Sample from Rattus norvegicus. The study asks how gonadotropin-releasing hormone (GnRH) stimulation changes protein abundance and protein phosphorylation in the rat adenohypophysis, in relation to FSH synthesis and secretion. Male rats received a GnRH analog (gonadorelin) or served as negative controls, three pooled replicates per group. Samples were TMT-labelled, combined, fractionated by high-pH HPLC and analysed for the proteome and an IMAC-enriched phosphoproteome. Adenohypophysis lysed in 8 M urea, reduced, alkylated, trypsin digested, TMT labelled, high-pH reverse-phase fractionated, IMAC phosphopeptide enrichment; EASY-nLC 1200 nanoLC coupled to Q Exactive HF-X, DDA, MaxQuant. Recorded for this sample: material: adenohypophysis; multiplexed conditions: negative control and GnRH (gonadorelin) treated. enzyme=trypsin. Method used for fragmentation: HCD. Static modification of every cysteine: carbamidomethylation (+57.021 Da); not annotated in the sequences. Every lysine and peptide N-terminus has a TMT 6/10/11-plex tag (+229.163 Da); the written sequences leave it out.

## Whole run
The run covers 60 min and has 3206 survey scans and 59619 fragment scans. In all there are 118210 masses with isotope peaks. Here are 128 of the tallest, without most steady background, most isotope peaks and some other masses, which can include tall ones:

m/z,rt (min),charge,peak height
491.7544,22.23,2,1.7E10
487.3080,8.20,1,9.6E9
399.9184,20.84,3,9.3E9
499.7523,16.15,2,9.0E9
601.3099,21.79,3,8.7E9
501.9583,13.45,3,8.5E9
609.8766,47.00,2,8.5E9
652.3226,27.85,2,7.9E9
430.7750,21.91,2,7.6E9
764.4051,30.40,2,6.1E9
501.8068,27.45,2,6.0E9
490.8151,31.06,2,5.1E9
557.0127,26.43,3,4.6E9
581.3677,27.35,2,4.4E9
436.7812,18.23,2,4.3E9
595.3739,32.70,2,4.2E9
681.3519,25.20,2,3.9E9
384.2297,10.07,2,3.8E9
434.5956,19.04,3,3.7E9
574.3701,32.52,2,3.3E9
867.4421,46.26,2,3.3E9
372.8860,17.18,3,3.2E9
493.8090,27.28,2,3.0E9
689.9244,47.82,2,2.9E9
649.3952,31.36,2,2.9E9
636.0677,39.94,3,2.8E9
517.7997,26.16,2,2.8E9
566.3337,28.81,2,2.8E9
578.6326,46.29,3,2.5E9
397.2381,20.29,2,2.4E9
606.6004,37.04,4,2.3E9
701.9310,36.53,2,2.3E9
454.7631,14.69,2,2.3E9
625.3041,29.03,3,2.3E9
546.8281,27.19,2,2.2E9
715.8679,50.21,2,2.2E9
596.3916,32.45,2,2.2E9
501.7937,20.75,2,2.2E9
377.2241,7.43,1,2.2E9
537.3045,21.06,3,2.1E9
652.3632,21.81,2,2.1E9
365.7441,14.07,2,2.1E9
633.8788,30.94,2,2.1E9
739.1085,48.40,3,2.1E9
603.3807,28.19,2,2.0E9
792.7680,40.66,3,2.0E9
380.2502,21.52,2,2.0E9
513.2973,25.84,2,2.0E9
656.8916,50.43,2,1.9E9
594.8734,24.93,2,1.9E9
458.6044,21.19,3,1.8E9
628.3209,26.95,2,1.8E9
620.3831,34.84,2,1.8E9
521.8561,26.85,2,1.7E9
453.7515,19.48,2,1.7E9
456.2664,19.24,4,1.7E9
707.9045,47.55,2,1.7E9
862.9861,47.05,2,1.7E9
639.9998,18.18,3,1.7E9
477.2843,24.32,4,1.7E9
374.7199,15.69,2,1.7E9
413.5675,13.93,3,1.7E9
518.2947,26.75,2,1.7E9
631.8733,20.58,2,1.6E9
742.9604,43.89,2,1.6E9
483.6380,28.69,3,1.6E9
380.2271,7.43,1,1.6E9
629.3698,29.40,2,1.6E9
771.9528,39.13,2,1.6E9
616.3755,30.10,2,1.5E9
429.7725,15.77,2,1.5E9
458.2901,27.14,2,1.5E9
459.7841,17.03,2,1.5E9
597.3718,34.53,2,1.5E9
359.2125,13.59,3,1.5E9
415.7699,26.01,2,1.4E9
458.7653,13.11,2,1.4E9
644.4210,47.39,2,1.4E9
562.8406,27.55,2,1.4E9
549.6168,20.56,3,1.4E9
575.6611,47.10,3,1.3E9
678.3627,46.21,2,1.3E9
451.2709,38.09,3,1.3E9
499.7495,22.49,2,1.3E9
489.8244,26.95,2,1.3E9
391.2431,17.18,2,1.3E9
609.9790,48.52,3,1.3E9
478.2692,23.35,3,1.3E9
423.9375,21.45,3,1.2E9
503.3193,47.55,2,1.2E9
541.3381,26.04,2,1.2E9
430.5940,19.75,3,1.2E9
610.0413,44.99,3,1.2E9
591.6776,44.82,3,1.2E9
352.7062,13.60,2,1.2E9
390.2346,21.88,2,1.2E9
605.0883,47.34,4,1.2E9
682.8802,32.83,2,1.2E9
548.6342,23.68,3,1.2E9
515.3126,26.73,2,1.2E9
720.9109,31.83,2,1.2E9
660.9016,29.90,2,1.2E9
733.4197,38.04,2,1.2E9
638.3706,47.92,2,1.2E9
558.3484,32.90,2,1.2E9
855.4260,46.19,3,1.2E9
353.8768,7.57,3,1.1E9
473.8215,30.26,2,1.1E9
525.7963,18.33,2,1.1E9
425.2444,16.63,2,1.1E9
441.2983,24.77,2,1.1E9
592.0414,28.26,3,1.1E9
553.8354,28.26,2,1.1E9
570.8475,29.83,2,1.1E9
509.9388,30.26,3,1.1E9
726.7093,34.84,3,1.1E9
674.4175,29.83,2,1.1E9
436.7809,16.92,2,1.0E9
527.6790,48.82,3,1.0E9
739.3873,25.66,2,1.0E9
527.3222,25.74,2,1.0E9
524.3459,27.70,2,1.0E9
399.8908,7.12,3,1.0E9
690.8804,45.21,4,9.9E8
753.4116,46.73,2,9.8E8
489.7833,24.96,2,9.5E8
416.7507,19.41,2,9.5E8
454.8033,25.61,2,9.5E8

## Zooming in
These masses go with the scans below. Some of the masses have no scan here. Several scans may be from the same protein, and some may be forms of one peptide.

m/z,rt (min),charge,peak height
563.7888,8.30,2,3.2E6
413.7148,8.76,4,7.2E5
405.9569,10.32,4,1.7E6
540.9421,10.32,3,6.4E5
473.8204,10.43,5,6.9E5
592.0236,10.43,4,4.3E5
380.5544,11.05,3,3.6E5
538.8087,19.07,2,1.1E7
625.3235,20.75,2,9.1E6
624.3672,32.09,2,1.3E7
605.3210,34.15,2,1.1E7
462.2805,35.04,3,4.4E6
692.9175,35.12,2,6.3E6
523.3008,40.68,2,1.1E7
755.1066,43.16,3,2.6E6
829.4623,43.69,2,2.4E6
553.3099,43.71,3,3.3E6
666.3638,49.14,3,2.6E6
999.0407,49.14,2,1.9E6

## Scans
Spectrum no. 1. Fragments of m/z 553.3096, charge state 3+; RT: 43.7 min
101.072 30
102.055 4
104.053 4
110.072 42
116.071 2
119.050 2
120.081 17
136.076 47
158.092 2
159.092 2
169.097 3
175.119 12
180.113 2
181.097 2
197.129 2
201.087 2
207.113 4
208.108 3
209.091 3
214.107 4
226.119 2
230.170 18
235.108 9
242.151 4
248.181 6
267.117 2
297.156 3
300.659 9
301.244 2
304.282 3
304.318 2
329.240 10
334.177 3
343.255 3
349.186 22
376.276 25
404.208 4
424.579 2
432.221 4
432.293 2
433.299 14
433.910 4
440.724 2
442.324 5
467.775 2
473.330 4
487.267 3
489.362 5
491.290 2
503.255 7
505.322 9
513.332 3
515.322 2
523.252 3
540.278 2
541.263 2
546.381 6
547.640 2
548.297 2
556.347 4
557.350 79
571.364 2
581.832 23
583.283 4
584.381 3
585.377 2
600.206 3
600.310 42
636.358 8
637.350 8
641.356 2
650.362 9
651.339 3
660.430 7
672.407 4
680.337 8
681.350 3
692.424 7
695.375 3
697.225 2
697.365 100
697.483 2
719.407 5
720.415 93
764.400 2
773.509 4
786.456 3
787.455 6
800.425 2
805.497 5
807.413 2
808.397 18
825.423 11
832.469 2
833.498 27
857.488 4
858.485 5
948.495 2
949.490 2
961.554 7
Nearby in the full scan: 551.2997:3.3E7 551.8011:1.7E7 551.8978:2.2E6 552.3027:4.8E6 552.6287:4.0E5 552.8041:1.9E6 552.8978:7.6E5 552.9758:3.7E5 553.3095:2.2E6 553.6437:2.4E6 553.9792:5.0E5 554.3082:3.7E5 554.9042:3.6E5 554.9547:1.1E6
Peptide matches:
1) VLDYIQPPAQER, 0.99
Source protein: RNA binding motif protein 6 (Rbm6, A0A8I6A326)
Fragment ions: [(101.072, "imm Q"), (102.055, "imm E"), (136.076, "imm Y"), (158.092, "y1-NH3"), (169.097, "int PA"), (175.119, "y1"), (226.119, "int QP"), (230.170, "tag ion"), (242.151, "int IQ"), (297.156, "int PAQ"), (300.659, "y5++"), (301.244, "a1"), (329.240, "b1"), (349.186, "y6++"), (404.208, "y7-H2O++"), (432.221, "y3"), (442.324, "b2"), (503.255, "y4"), (523.252, "int PPAQE"), (557.350, "b3"), (583.283, "y5-NH3"), (600.310, "y5"), (680.337, "y6-NH3"), (692.424, "a4"), (697.365, "y6"), (720.415, "b4"), (807.413, "y7-H2O"), (808.397, "y7-NH3"), (825.423, "y7"), (833.498, "b5"), (961.554, "b6")]

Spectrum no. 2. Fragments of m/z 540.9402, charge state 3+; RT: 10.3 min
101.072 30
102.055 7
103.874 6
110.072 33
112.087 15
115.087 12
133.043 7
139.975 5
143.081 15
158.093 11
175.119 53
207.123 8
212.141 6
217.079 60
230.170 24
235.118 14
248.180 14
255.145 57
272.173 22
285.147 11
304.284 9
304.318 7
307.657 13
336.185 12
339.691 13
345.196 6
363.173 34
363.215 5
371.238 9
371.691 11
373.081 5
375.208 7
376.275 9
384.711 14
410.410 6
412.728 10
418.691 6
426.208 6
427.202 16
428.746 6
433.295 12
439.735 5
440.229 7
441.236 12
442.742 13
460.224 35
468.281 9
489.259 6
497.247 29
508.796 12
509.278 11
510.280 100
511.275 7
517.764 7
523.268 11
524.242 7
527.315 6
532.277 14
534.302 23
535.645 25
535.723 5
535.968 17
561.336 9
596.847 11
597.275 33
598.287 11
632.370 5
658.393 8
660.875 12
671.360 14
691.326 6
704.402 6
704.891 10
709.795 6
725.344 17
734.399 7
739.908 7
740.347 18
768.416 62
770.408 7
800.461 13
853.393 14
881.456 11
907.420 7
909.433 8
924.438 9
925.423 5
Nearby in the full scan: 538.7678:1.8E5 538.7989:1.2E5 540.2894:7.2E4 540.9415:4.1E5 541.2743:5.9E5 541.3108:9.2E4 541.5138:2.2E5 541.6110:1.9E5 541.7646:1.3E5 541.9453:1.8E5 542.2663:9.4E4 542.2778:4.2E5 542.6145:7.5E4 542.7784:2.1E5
Peptide matches:
1) DDHQQPHYVPR, 0.99
Source protein: Protein transport protein Sec16B (Sec16b, Q75N33)
Fragment ions: [(101.072, "imm Q"), (110.072, "imm H"), (112.087, "imm R-NH3"), (158.093, "y1-NH3"), (175.119, "y1"), (230.170, "tag ion"), (255.145, "y2-NH3"), (272.173, "y2"), (336.185, "y5++"), (345.196, "b1"), (363.173, "b4++"), (371.238, "y3"), (384.711, "y6++"), (418.691, "b5-NH3++"), (426.208, "y10+++"), (427.202, "b5++"), (440.229, "y7-NH3++"), (460.224, "b2"), (497.247, "int PHYV"), (534.302, "y4"), (597.275, "b3"), (671.360, "y5"), (725.344, "b4"), (768.416, "y6"), (853.393, "b5")]

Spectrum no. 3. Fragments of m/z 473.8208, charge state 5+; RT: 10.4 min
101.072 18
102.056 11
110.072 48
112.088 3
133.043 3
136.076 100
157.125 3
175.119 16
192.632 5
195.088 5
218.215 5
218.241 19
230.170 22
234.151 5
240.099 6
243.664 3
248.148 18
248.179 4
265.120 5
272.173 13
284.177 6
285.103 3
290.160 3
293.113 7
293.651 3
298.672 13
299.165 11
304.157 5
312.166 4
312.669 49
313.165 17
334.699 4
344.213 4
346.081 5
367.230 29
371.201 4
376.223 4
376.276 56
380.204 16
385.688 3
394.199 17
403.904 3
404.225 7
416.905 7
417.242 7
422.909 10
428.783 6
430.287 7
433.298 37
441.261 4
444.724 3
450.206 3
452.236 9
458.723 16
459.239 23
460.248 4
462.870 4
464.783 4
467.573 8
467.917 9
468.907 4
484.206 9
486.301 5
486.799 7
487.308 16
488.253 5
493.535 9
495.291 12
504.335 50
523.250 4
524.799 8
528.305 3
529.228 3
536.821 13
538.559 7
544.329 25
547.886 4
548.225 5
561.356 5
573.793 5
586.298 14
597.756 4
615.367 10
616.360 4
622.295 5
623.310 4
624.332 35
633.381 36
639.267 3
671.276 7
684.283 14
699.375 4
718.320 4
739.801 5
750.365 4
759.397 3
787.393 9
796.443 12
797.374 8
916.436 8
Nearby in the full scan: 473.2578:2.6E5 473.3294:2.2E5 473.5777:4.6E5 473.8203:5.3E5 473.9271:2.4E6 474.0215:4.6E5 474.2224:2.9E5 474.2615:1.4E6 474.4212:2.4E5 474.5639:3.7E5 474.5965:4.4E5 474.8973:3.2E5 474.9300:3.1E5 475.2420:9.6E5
Peptide matches:
1) NDSGDHSDHM[Oxidation]HYYQGK, 0.99
Source protein: RNA binding motif protein 6 (Rbm6, A0A8I6A326)
Fragment ions: [(101.072, "imm Q"), (110.072, "imm H"), (136.076, "imm Y"), (230.170, "tag ion"), (344.213, "b1"), (376.276, "y1"), (433.298, "y2"), (459.239, "b2"), (493.535, "b11+++"), (529.228, "b8++"), (544.329, "y3-NH3"), (547.886, "b12+++"), (548.225, "b12+++ isotope"), (561.356, "y3"), (586.298, "y7++"), (597.756, "b9++"), (671.276, "b10++"), (718.320, "b5"), (739.801, "b11++")]
Another precursor seems to contribute: HQEYEQK/3 at m/z 473.93, with b2 495.291, y2 504.335, b3 624.332, y3 633.381, b4 787.393, y4 796.443, b5 916.436

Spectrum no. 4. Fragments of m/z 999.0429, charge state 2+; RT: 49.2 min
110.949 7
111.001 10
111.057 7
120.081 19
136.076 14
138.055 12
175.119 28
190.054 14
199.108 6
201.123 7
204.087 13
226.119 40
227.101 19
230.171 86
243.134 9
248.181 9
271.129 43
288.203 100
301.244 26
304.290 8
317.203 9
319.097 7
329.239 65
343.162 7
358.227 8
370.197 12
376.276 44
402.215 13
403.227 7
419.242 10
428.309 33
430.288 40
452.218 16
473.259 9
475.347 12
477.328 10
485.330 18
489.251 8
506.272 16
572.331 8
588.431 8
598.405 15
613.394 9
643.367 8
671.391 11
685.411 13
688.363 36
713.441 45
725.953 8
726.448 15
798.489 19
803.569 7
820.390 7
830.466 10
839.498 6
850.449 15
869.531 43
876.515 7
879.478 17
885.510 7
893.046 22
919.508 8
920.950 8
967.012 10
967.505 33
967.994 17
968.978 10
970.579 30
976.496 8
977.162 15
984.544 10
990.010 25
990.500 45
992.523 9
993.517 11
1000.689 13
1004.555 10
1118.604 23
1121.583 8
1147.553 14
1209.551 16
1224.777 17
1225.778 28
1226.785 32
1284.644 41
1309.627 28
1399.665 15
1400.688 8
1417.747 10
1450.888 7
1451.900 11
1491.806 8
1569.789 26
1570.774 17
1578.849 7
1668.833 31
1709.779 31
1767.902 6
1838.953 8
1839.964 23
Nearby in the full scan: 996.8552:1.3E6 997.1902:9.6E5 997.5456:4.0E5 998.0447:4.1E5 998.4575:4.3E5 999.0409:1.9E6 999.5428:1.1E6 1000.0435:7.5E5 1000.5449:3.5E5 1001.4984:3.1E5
Peptide matches:
1) VVGLDYQNPYLSPFR, 0.99
Source protein: Electron transfer flavoprotein-ubiquinone oxidoreductase, mitochondrial (Etfdh, Q6UPE1)
Fragment ions: [(120.081, "imm F"), (136.076, "imm Y"), (175.119, "y1"), (230.171, "tag ion"), (301.244, "a1"), (329.239, "b1"), (402.215, "y3-NH3"), (419.242, "y3"), (428.309, "b2"), (485.330, "b3"), (489.251, "y4-NH3"), (506.272, "y4"), (598.405, "b4"), (713.441, "b5"), (876.515, "b6"), (879.478, "y7"), (976.496, "y8-NH3"), (993.517, "y8"), (1004.555, "b7"), (1118.604, "b8"), (1121.583, "y9"), (1284.644, "y10"), (1399.665, "y11"), (1491.806, "b11"), (1569.789, "y13"), (1578.849, "b12"), (1668.833, "y14")]

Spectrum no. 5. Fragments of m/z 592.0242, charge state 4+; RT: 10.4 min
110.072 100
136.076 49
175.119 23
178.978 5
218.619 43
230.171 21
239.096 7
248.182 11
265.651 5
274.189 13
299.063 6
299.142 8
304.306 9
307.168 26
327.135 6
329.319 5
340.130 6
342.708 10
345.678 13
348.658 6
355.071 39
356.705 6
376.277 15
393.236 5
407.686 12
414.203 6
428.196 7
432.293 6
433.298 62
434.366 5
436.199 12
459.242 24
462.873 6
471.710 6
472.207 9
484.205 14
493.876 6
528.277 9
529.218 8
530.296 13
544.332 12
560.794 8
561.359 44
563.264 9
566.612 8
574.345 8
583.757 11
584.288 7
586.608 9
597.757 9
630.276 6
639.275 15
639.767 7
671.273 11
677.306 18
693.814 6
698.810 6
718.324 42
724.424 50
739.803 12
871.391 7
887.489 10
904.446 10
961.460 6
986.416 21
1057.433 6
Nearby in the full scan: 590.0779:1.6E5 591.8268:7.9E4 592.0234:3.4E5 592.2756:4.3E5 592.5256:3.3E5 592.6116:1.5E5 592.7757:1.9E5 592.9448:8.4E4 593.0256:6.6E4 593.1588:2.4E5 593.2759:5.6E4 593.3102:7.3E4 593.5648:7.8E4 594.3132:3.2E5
Same neutral mass as scan 3, at another charge and at about the same time. The peaks in common include that scan's b2, b5, b9++, b10++, b11++, y1, y2 and y3.
Peptide matches:
1) NDSGDHSDHM[Oxidation]HYYQGK, 0.99
Source protein: RNA binding motif protein 6 (Rbm6, A0A8I6A326)
Fragment ions: [(110.072, "imm H"), (136.076, "imm Y"), (230.171, "tag ion"), (299.142, "int YY-CO"), (327.135, "int YY"), (340.130, "int DHS"), (376.277, "y1"), (428.196, "b6++"), (433.298, "y2"), (459.242, "b2"), (471.710, "b7++"), (544.332, "y3-NH3"), (561.359, "y3"), (597.757, "b9++"), (671.273, "b10++"), (718.324, "b5"), (724.424, "y4"), (739.803, "b11++"), (887.489, "y5"), (1057.433, "b8")]

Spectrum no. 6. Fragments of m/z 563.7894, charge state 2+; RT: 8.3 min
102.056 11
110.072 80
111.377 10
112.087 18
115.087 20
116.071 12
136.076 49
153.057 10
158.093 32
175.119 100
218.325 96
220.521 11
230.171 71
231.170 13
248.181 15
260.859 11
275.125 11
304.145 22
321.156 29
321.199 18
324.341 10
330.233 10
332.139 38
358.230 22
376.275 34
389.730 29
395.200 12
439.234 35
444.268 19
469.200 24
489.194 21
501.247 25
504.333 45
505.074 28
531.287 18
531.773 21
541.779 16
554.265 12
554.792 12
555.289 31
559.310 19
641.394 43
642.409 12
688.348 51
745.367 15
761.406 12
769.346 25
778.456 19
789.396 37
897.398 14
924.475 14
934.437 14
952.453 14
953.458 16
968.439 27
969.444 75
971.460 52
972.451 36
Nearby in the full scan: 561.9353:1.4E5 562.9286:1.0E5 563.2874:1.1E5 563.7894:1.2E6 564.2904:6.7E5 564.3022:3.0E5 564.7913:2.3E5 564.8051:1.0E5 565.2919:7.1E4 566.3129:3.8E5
Peptide matches:
1) QSNETYR, 0.90
Source protein: RNA binding motif protein 6 (Rbm6, A0A8I6A326)
Fragment ions: [(102.056, "imm E"), (112.087, "imm R-NH3"), (136.076, "imm Y"), (158.093, "y1-NH3"), (175.119, "y1"), (230.171, "tag ion"), (321.156, "y2-NH3"), (330.233, "a1"), (358.230, "b1"), (439.234, "y3"), (554.792, "parent-H2O++"), (559.310, "b3"), (688.348, "b4"), (761.406, "a5"), (769.346, "y6"), (789.396, "b5"), (934.437, "b6-H2O"), (952.453, "b6"), (953.458, "b6 isotope")]

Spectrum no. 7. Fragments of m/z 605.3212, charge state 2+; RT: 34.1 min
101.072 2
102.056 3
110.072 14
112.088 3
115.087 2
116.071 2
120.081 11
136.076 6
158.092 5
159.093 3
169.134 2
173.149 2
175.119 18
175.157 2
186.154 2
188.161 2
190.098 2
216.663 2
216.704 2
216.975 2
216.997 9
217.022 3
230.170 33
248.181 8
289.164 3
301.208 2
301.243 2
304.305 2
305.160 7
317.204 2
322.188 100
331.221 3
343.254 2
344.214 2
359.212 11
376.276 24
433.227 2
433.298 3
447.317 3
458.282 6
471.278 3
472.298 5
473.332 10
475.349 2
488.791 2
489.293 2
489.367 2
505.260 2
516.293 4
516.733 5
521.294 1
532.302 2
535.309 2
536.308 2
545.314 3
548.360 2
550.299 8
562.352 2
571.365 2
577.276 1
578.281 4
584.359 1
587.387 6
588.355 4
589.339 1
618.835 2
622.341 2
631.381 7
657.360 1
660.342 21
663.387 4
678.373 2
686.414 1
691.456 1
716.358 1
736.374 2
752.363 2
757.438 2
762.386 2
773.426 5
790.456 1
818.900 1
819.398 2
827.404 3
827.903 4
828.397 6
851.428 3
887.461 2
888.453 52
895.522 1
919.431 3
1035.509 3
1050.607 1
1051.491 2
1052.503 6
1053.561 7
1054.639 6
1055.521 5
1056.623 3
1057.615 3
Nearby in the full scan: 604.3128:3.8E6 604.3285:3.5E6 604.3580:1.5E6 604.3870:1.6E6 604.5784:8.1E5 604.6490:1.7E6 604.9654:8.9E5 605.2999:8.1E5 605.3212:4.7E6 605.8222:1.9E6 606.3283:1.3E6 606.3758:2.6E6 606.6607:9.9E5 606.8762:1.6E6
Peptide matches:
1) EVSDLDFR, 0.95
Source protein: RNA binding motif protein 6 (Rbm6, A0A8I6A326)
Fragment ions: [(102.056, "imm E"), (112.088, "imm R-NH3"), (120.081, "imm F"), (158.092, "y1-NH3"), (175.119, "y1"), (230.170, "tag ion"), (305.160, "y2-NH3"), (322.188, "y2"), (331.221, "a1"), (359.212, "b1"), (458.282, "b2"), (545.314, "b3"), (550.299, "y4"), (660.342, "b4"), (752.363, "y6"), (773.426, "b5"), (851.428, "y7"), (888.453, "b6")]

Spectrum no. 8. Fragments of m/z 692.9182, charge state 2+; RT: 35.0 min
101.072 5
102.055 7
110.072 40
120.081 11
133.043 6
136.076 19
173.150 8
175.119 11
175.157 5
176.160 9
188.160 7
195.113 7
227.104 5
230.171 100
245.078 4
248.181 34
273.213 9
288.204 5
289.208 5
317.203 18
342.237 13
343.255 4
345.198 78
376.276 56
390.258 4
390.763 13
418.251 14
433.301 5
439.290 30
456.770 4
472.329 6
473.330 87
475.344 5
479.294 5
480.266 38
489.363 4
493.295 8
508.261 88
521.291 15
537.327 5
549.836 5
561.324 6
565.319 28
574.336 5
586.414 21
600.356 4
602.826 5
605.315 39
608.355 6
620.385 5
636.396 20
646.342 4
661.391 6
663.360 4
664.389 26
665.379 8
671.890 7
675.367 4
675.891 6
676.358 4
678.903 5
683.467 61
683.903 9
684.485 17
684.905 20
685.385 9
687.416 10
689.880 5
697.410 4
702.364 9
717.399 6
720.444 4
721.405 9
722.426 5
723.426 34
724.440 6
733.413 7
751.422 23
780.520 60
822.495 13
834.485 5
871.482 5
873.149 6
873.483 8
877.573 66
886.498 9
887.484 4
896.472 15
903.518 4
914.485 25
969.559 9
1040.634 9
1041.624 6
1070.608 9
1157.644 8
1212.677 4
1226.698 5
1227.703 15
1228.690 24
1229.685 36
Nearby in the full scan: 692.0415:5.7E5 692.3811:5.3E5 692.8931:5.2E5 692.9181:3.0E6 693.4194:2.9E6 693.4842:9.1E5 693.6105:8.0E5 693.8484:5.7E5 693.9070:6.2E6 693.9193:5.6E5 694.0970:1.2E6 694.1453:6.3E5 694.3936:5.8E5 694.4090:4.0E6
Peptide matches:
1) DYPPPPLK, 0.99
Source protein: RNA binding motif protein 6 (Rbm6, A0A8I6A326)
Fragment ions: [(136.076, "imm Y"), (195.113, "int PP"), (230.171, "tag ion"), (317.203, "a1"), (342.237, "y4++"), (345.198, "b1"), (376.276, "y1"), (390.763, "y5++"), (439.290, "y6++"), (480.266, "a2"), (489.363, "y2"), (508.261, "b2"), (586.414, "y3"), (605.315, "b3"), (683.467, "y4"), (702.364, "b4"), (780.520, "y5"), (877.573, "y6"), (896.472, "b6"), (1040.634, "y7")]
Another precursor seems to contribute: STFVSYPK/2 at m/z 693.91, with b2 418.251, y2 473.330, b3 565.319, y3 636.396, b4 664.389, y4 723.426, b5 751.422, y5 822.495, b6 914.485, y6 969.559, y7 1070.608

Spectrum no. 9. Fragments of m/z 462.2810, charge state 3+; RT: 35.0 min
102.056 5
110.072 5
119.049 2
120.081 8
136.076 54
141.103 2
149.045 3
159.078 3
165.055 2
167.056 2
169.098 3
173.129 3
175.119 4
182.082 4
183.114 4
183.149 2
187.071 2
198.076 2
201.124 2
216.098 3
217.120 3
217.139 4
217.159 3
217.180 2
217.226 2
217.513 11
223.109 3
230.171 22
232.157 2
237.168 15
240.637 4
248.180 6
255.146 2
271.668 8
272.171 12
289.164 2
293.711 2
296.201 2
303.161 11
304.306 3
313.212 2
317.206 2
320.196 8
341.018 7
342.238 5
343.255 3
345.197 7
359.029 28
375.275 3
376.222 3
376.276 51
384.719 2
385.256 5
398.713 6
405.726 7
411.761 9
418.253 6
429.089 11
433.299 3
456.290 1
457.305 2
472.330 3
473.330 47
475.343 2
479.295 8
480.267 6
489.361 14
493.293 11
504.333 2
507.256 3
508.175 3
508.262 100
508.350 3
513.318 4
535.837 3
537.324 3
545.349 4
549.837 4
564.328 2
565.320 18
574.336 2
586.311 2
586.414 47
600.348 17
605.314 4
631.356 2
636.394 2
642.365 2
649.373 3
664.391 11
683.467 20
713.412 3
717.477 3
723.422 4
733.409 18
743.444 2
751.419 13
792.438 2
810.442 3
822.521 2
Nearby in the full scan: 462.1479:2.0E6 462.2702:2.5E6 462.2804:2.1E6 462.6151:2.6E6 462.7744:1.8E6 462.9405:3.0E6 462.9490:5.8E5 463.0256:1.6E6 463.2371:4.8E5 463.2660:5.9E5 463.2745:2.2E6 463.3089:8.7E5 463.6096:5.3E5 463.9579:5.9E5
Same neutral mass as scan 8, at another charge and at about the same time. Recurring here: that scan's b1, b2, b3, y1, y2, y3, y4 and y4++.
Peptide matches:
1) DYPPPPLK, 0.99
Source protein: RNA binding motif protein 6 (Rbm6, A0A8I6A326)
Fragment ions: [(136.076, "imm Y"), (230.171, "tag ion"), (293.711, "y3++"), (317.206, "a1"), (342.238, "y4++"), (345.197, "b1"), (376.276, "y1"), (472.330, "y2-NH3"), (480.267, "a2"), (489.361, "y2"), (508.262, "b2"), (586.414, "y3"), (605.314, "b3"), (683.467, "y4")]
Another precursor seems to contribute: STFVSYPK/3 at m/z 462.94, with b2 418.253, y2 473.330, b3 565.320, y3 636.394, b4 664.391, y4 723.422, b5 751.419

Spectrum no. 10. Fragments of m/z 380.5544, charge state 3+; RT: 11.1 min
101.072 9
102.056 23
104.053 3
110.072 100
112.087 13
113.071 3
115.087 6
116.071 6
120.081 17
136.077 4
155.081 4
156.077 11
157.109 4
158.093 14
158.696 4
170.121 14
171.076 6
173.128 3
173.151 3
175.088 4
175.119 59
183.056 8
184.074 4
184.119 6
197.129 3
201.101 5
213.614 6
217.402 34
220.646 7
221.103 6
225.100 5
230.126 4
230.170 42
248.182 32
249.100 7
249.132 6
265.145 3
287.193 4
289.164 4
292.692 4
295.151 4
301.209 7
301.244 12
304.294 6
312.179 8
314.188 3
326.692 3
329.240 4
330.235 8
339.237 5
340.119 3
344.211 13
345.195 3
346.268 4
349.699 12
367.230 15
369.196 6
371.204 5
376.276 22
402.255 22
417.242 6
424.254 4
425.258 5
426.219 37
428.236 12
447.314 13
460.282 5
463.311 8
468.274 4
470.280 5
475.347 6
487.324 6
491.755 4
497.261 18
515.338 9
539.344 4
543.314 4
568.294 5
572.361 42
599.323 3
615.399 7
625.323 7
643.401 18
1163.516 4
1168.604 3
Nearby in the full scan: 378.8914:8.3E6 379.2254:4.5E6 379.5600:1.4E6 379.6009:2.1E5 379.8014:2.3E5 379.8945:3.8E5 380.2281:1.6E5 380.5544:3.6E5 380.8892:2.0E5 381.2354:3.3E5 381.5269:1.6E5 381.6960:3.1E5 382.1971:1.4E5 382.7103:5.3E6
Peptide matches:
1) ATLGAAGGHR, 0.99
Source protein: D site-binding protein (Dbp, P16443)
Fragment ions: [(110.072, "imm H"), (112.087, "imm R-NH3"), (157.109, "y1-H2O"), (158.093, "y1-NH3"), (175.119, "y1"), (213.614, "y4++"), (230.170, "tag ion"), (249.132, "y5++"), (295.151, "y2-NH3"), (301.209, "b1"), (312.179, "y2"), (369.196, "y3"), (402.255, "b2"), (426.219, "y4"), (497.261, "y5"), (515.338, "b3"), (568.294, "y6"), (572.361, "b4"), (615.399, "a5"), (625.323, "y7"), (643.401, "b5")]

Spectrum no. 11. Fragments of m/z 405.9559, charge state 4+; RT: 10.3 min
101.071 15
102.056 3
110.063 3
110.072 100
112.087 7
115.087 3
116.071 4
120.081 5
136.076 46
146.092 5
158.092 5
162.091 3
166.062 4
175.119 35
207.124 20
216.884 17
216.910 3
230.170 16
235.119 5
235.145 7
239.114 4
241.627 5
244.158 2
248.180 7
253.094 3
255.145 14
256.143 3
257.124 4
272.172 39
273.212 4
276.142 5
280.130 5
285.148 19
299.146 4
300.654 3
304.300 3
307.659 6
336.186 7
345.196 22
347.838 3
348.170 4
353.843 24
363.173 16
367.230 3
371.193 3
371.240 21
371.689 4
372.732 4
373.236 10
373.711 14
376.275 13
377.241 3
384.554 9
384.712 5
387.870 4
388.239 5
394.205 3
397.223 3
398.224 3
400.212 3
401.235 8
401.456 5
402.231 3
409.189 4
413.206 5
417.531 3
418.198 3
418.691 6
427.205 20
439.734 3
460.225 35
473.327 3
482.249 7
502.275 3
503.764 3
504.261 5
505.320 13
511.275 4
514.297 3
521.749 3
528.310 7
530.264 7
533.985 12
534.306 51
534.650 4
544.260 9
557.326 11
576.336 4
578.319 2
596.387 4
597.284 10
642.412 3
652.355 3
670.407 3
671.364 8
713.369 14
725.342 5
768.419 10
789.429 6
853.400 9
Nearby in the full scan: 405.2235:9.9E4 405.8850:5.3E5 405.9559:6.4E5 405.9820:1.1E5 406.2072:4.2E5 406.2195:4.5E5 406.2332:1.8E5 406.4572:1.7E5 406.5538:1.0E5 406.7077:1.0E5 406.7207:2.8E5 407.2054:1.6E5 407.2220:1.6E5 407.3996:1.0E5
The same neutral mass as scan 2, in a different charge state and at about the same time. The peaks in common include that scan's y1, y2, y3, y4, y5, y5++, y6 and y6++.
Peptide matches:
1) DDHQQPHYVPR, 0.90
Source protein: Protein transport protein Sec16B (Sec16b, Q75N33)
Fragment ions: [(101.071, "imm Q"), (110.072, "imm H"), (112.087, "imm R-NH3"), (136.076, "imm Y"), (158.092, "y1-NH3"), (175.119, "y1"), (207.124, "int PH-CO"), (230.170, "tag ion"), (235.119, "int PH"), (253.094, "int DH"), (255.145, "y2-NH3"), (257.124, "int QQ"), (272.172, "y2"), (299.146, "b3++"), (336.186, "y5++"), (345.196, "b1"), (363.173, "b4++"), (371.240, "y3"), (384.712, "y6++"), (387.870, "y9+++"), (401.456, "parent-H2O++++"), (417.531, "b8+++"), (418.198, "b5-H2O++"), (418.691, "b5-NH3++"), (427.205, "b5++"), (460.225, "b2"), (504.261, "y8-NH3++"), (534.306, "y4"), (544.260, "b7++"), (597.284, "b3"), (671.364, "y5"), (725.342, "b4"), (768.419, "y6"), (853.400, "b5")]

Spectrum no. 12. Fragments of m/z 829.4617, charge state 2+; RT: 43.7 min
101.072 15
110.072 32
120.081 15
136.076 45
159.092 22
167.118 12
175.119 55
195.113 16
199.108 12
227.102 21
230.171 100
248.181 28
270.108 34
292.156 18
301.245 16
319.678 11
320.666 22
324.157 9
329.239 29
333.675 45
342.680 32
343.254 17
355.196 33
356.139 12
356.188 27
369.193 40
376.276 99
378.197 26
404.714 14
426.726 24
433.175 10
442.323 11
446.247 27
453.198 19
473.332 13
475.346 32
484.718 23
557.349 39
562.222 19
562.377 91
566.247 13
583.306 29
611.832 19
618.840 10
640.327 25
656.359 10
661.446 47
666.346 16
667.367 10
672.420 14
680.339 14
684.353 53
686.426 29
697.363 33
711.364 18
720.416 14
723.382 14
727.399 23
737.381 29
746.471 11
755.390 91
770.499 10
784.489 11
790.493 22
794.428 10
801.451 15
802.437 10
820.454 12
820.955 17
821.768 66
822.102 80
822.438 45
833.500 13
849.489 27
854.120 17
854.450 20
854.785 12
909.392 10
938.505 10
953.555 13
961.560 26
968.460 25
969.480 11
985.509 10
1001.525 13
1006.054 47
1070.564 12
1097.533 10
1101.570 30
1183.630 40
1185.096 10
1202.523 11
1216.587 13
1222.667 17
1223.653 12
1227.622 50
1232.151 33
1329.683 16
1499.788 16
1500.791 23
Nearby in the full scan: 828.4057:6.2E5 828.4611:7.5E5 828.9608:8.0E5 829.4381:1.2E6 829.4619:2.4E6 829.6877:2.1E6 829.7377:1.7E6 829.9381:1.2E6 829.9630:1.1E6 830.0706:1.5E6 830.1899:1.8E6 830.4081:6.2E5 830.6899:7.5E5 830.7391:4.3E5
Same neutral mass as scan 1, in a different charge state and at about the same time. Recurring here: scan 1's b1, b2, b3, b4, b5, b6, y1 and y6.
Peptide matches:
1) VLDYIQPPAQER, 0.99
Source protein: RNA binding motif protein 6 (Rbm6, A0A8I6A326)
Fragment ions: [(101.072, "imm Q"), (136.076, "imm Y"), (175.119, "y1"), (230.171, "tag ion"), (301.245, "a1"), (329.239, "b1"), (442.323, "b2"), (557.349, "b3"), (680.339, "y6-NH3"), (697.363, "y6"), (720.416, "b4"), (820.454, "parent-H2O++"), (820.955, "parent-NH3++"), (833.500, "b5"), (938.505, "y8"), (961.560, "b6"), (1101.570, "y9"), (1216.587, "y10"), (1329.683, "y11")]
Another precursor seems to contribute: SEHTAPPPEEPTDKIPEAEDLLGVER/4 at m/z 829.44, with b2 446.247, b3 583.306, b4 684.353, b5 755.390, y7 801.451, y9 1001.525, y11 1227.622

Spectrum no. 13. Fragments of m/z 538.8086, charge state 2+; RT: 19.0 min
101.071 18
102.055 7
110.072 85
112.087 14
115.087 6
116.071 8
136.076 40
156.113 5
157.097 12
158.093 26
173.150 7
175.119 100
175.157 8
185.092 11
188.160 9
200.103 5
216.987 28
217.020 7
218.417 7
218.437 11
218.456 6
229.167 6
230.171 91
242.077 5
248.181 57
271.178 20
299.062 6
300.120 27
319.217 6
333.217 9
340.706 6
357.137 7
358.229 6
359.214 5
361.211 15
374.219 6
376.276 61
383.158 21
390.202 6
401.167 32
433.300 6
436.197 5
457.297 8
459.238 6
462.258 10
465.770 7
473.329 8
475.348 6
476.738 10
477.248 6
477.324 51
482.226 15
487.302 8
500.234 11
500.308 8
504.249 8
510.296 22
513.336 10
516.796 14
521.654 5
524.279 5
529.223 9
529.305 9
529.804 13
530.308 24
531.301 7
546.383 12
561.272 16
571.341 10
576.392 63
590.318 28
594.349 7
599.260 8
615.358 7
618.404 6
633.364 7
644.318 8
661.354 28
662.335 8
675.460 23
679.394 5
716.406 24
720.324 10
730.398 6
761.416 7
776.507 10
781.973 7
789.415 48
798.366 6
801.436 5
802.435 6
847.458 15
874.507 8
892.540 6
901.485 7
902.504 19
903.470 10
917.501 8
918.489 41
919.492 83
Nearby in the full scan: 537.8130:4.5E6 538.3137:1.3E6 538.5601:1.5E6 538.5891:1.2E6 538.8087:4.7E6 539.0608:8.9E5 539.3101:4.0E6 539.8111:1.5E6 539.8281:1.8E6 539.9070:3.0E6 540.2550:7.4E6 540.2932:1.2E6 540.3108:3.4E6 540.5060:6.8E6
Peptide matches:
1) MTQAQLR, 0.99
Source protein: Nuclear respiratory factor 1 (Predicted), isoform CRA_c (Nrf1_predicted, A6IEF4)
Fragment ions: [(101.071, "imm Q"), (112.087, "imm R-NH3"), (158.093, "y1-NH3"), (175.119, "y1"), (230.171, "tag ion"), (271.178, "y2-NH3"), (333.217, "a1"), (361.211, "b1"), (462.258, "b2"), (487.302, "y4"), (529.804, "parent-H2O++"), (590.318, "b3"), (615.358, "y5"), (633.364, "a4"), (661.354, "b4"), (716.406, "y6"), (761.416, "a5"), (789.415, "b5"), (874.507, "a6"), (902.504, "b6")]

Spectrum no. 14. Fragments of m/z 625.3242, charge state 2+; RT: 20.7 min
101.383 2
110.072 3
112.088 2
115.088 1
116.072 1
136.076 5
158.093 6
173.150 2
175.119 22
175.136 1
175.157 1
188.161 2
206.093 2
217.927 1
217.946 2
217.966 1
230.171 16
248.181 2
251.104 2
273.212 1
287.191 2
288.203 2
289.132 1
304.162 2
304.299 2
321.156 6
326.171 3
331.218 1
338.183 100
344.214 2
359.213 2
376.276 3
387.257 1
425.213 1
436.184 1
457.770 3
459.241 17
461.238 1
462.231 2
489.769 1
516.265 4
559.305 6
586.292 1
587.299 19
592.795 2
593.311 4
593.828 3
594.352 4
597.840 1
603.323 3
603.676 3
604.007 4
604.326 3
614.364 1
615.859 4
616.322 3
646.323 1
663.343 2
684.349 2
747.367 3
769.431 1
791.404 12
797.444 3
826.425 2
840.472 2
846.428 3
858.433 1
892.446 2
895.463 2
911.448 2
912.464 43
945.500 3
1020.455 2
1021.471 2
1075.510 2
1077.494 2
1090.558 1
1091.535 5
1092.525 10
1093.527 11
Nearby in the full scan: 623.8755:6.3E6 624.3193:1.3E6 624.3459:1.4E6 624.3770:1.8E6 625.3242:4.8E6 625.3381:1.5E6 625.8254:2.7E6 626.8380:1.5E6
Peptide matches:
1) GGDGAPIDYR, 0.99
Source protein: RNA binding motif protein 6 (Rbm6, A0A8I6A326)
Fragment ions: [(112.088, "imm R-NH3"), (136.076, "imm Y"), (158.093, "y1-NH3"), (175.119, "y1"), (230.171, "tag ion"), (287.191, "b1"), (321.156, "y2-NH3"), (326.171, "int PID"), (338.183, "y2"), (344.214, "b2"), (436.184, "y3-NH3"), (459.241, "b3"), (516.265, "b4"), (559.305, "a5"), (587.299, "b5"), (616.322, "parent-H2O++"), (646.323, "y5-NH3"), (663.343, "y5"), (684.349, "b6"), (791.404, "y7"), (797.444, "b7"), (912.464, "b8")]

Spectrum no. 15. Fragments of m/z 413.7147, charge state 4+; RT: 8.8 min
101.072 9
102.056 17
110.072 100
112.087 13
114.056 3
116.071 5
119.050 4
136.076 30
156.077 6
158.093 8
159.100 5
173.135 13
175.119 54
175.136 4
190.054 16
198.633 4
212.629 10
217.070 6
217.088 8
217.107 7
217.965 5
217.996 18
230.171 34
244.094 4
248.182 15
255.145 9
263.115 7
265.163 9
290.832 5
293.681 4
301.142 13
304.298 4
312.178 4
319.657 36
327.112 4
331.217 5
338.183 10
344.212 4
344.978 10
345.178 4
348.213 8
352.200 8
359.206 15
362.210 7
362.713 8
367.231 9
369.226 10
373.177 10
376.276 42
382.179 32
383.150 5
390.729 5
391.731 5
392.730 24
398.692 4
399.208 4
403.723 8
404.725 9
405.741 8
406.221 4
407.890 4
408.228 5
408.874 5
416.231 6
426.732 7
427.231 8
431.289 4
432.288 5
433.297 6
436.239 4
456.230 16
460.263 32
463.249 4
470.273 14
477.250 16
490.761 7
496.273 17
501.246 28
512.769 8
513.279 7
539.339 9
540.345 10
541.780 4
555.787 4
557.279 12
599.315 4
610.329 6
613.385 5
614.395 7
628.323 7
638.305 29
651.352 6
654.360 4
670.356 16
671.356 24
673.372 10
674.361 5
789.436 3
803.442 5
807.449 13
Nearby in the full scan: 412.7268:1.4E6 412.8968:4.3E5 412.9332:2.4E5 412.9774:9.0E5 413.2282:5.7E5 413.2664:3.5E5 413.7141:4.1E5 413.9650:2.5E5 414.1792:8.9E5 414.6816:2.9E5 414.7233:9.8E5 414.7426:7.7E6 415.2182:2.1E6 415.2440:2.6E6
Peptide matches:
1) EHLTNEAATGSHR, 0.99
Source protein: Uveal autoantigen with coiled-coil domains and ankyrin repeats (Uaca, A6J551)
Fragment ions: [(102.056, "imm E"), (110.072, "imm H"), (112.087, "imm R-NH3"), (158.093, "y1-NH3"), (175.119, "y1"), (230.171, "tag ion"), (312.178, "y2"), (331.217, "a1"), (352.200, "int HLT"), (359.206, "b1"), (382.179, "y3-NH3"), (399.208, "y3"), (403.723, "b5-H2O++"), (456.230, "y4"), (477.250, "b6++"), (496.273, "b2"), (512.769, "b7++"), (557.279, "y5"), (628.323, "y6"), (638.305, "y12-H2O++")]

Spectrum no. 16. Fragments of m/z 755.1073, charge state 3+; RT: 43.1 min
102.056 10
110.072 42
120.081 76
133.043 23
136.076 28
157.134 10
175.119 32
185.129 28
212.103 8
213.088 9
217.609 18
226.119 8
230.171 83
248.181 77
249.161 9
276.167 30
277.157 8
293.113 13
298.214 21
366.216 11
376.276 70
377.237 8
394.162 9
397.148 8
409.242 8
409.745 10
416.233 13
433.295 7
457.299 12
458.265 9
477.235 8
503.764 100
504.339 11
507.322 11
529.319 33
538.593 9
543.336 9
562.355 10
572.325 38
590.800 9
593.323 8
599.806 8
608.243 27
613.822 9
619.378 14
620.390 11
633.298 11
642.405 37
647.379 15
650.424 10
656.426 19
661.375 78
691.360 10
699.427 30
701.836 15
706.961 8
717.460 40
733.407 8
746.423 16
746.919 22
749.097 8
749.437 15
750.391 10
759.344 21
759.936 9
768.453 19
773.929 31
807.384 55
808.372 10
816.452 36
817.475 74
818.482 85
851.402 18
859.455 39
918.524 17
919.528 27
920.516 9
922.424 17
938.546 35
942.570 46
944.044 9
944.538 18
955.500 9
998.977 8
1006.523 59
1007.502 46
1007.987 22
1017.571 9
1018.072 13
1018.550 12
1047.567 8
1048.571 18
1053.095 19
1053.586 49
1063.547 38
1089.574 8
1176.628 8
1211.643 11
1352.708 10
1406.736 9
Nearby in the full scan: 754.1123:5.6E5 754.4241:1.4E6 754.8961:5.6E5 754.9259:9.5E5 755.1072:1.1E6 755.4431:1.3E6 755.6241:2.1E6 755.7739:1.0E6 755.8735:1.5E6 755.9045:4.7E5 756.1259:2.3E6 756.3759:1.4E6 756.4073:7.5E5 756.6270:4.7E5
Peptide matches:
1) FSEEELKPQPMIK, 0.60
2) FSEEELKPQPIMK, 0.10
The evidence is split between these peptides.
Fragment ions (first sequence): [(102.056, "imm E"), (120.081, "imm F"), (230.171, "tag ion"), (376.276, "y1"), (377.237, "b1"), (593.323, "b3"), (620.390, "y3"), (650.424, "y7++"), (661.375, "b7++"), (706.961, "y8++"), (717.460, "y4"), (749.097, "parent-H2O+++"), (749.437, "parent-NH3+++"), (773.929, "b9++"), (851.402, "b5"), (942.570, "y6"), (944.044, "y12++"), (944.538, "y12++ isotope")]

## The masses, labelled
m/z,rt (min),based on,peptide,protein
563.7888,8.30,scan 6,QSNETYR,Rbm6
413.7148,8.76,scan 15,EHLTNEAATGSHR,Uaca
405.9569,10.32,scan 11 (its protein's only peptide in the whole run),DDHQQPHYVPR,Sec16b (rests on one peptide)
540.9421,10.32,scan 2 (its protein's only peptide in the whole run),DDHQQPHYVPR,Sec16b (rests on one peptide)
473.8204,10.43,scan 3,NDSGDHSDHM[Oxidation]HYYQGK,Rbm6
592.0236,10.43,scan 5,NDSGDHSDHM[Oxidation]HYYQGK,Rbm6
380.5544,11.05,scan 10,ATLGAAGGHR,Dbp
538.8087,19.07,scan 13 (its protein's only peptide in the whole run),MTQAQLR,"Nuclear respiratory factor 1 (Predicted), isoform CRA_c (A6IEF4) (rests on one peptide)"
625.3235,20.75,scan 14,GGDGAPIDYR,Rbm6
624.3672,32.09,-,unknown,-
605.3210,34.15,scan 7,EVSDLDFR,Rbm6
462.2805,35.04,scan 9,DYPPPPLK,Rbm6
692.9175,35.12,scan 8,DYPPPPLK,Rbm6
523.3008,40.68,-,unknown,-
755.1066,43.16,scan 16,FSEEELKPQPMIK (uncertain),-
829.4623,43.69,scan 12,VLDYIQPPAQER,Rbm6
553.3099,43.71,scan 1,VLDYIQPPAQER,Rbm6
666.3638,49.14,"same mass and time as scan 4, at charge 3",VVGLDYQNPYLSPFR,Etfdh
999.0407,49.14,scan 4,VVGLDYQNPYLSPFR,Etfdh

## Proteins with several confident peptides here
- Scans 1, 3, 5, 6, 7, 8, 9, 12 and 14: 6 peptides of RNA binding motif protein 6 (Rbm6, A0A8I6A326). These scans cover residues 30-37, 138-147, 220-227, 293-304, 742-757 and 1099-1105 of its 1120 residues.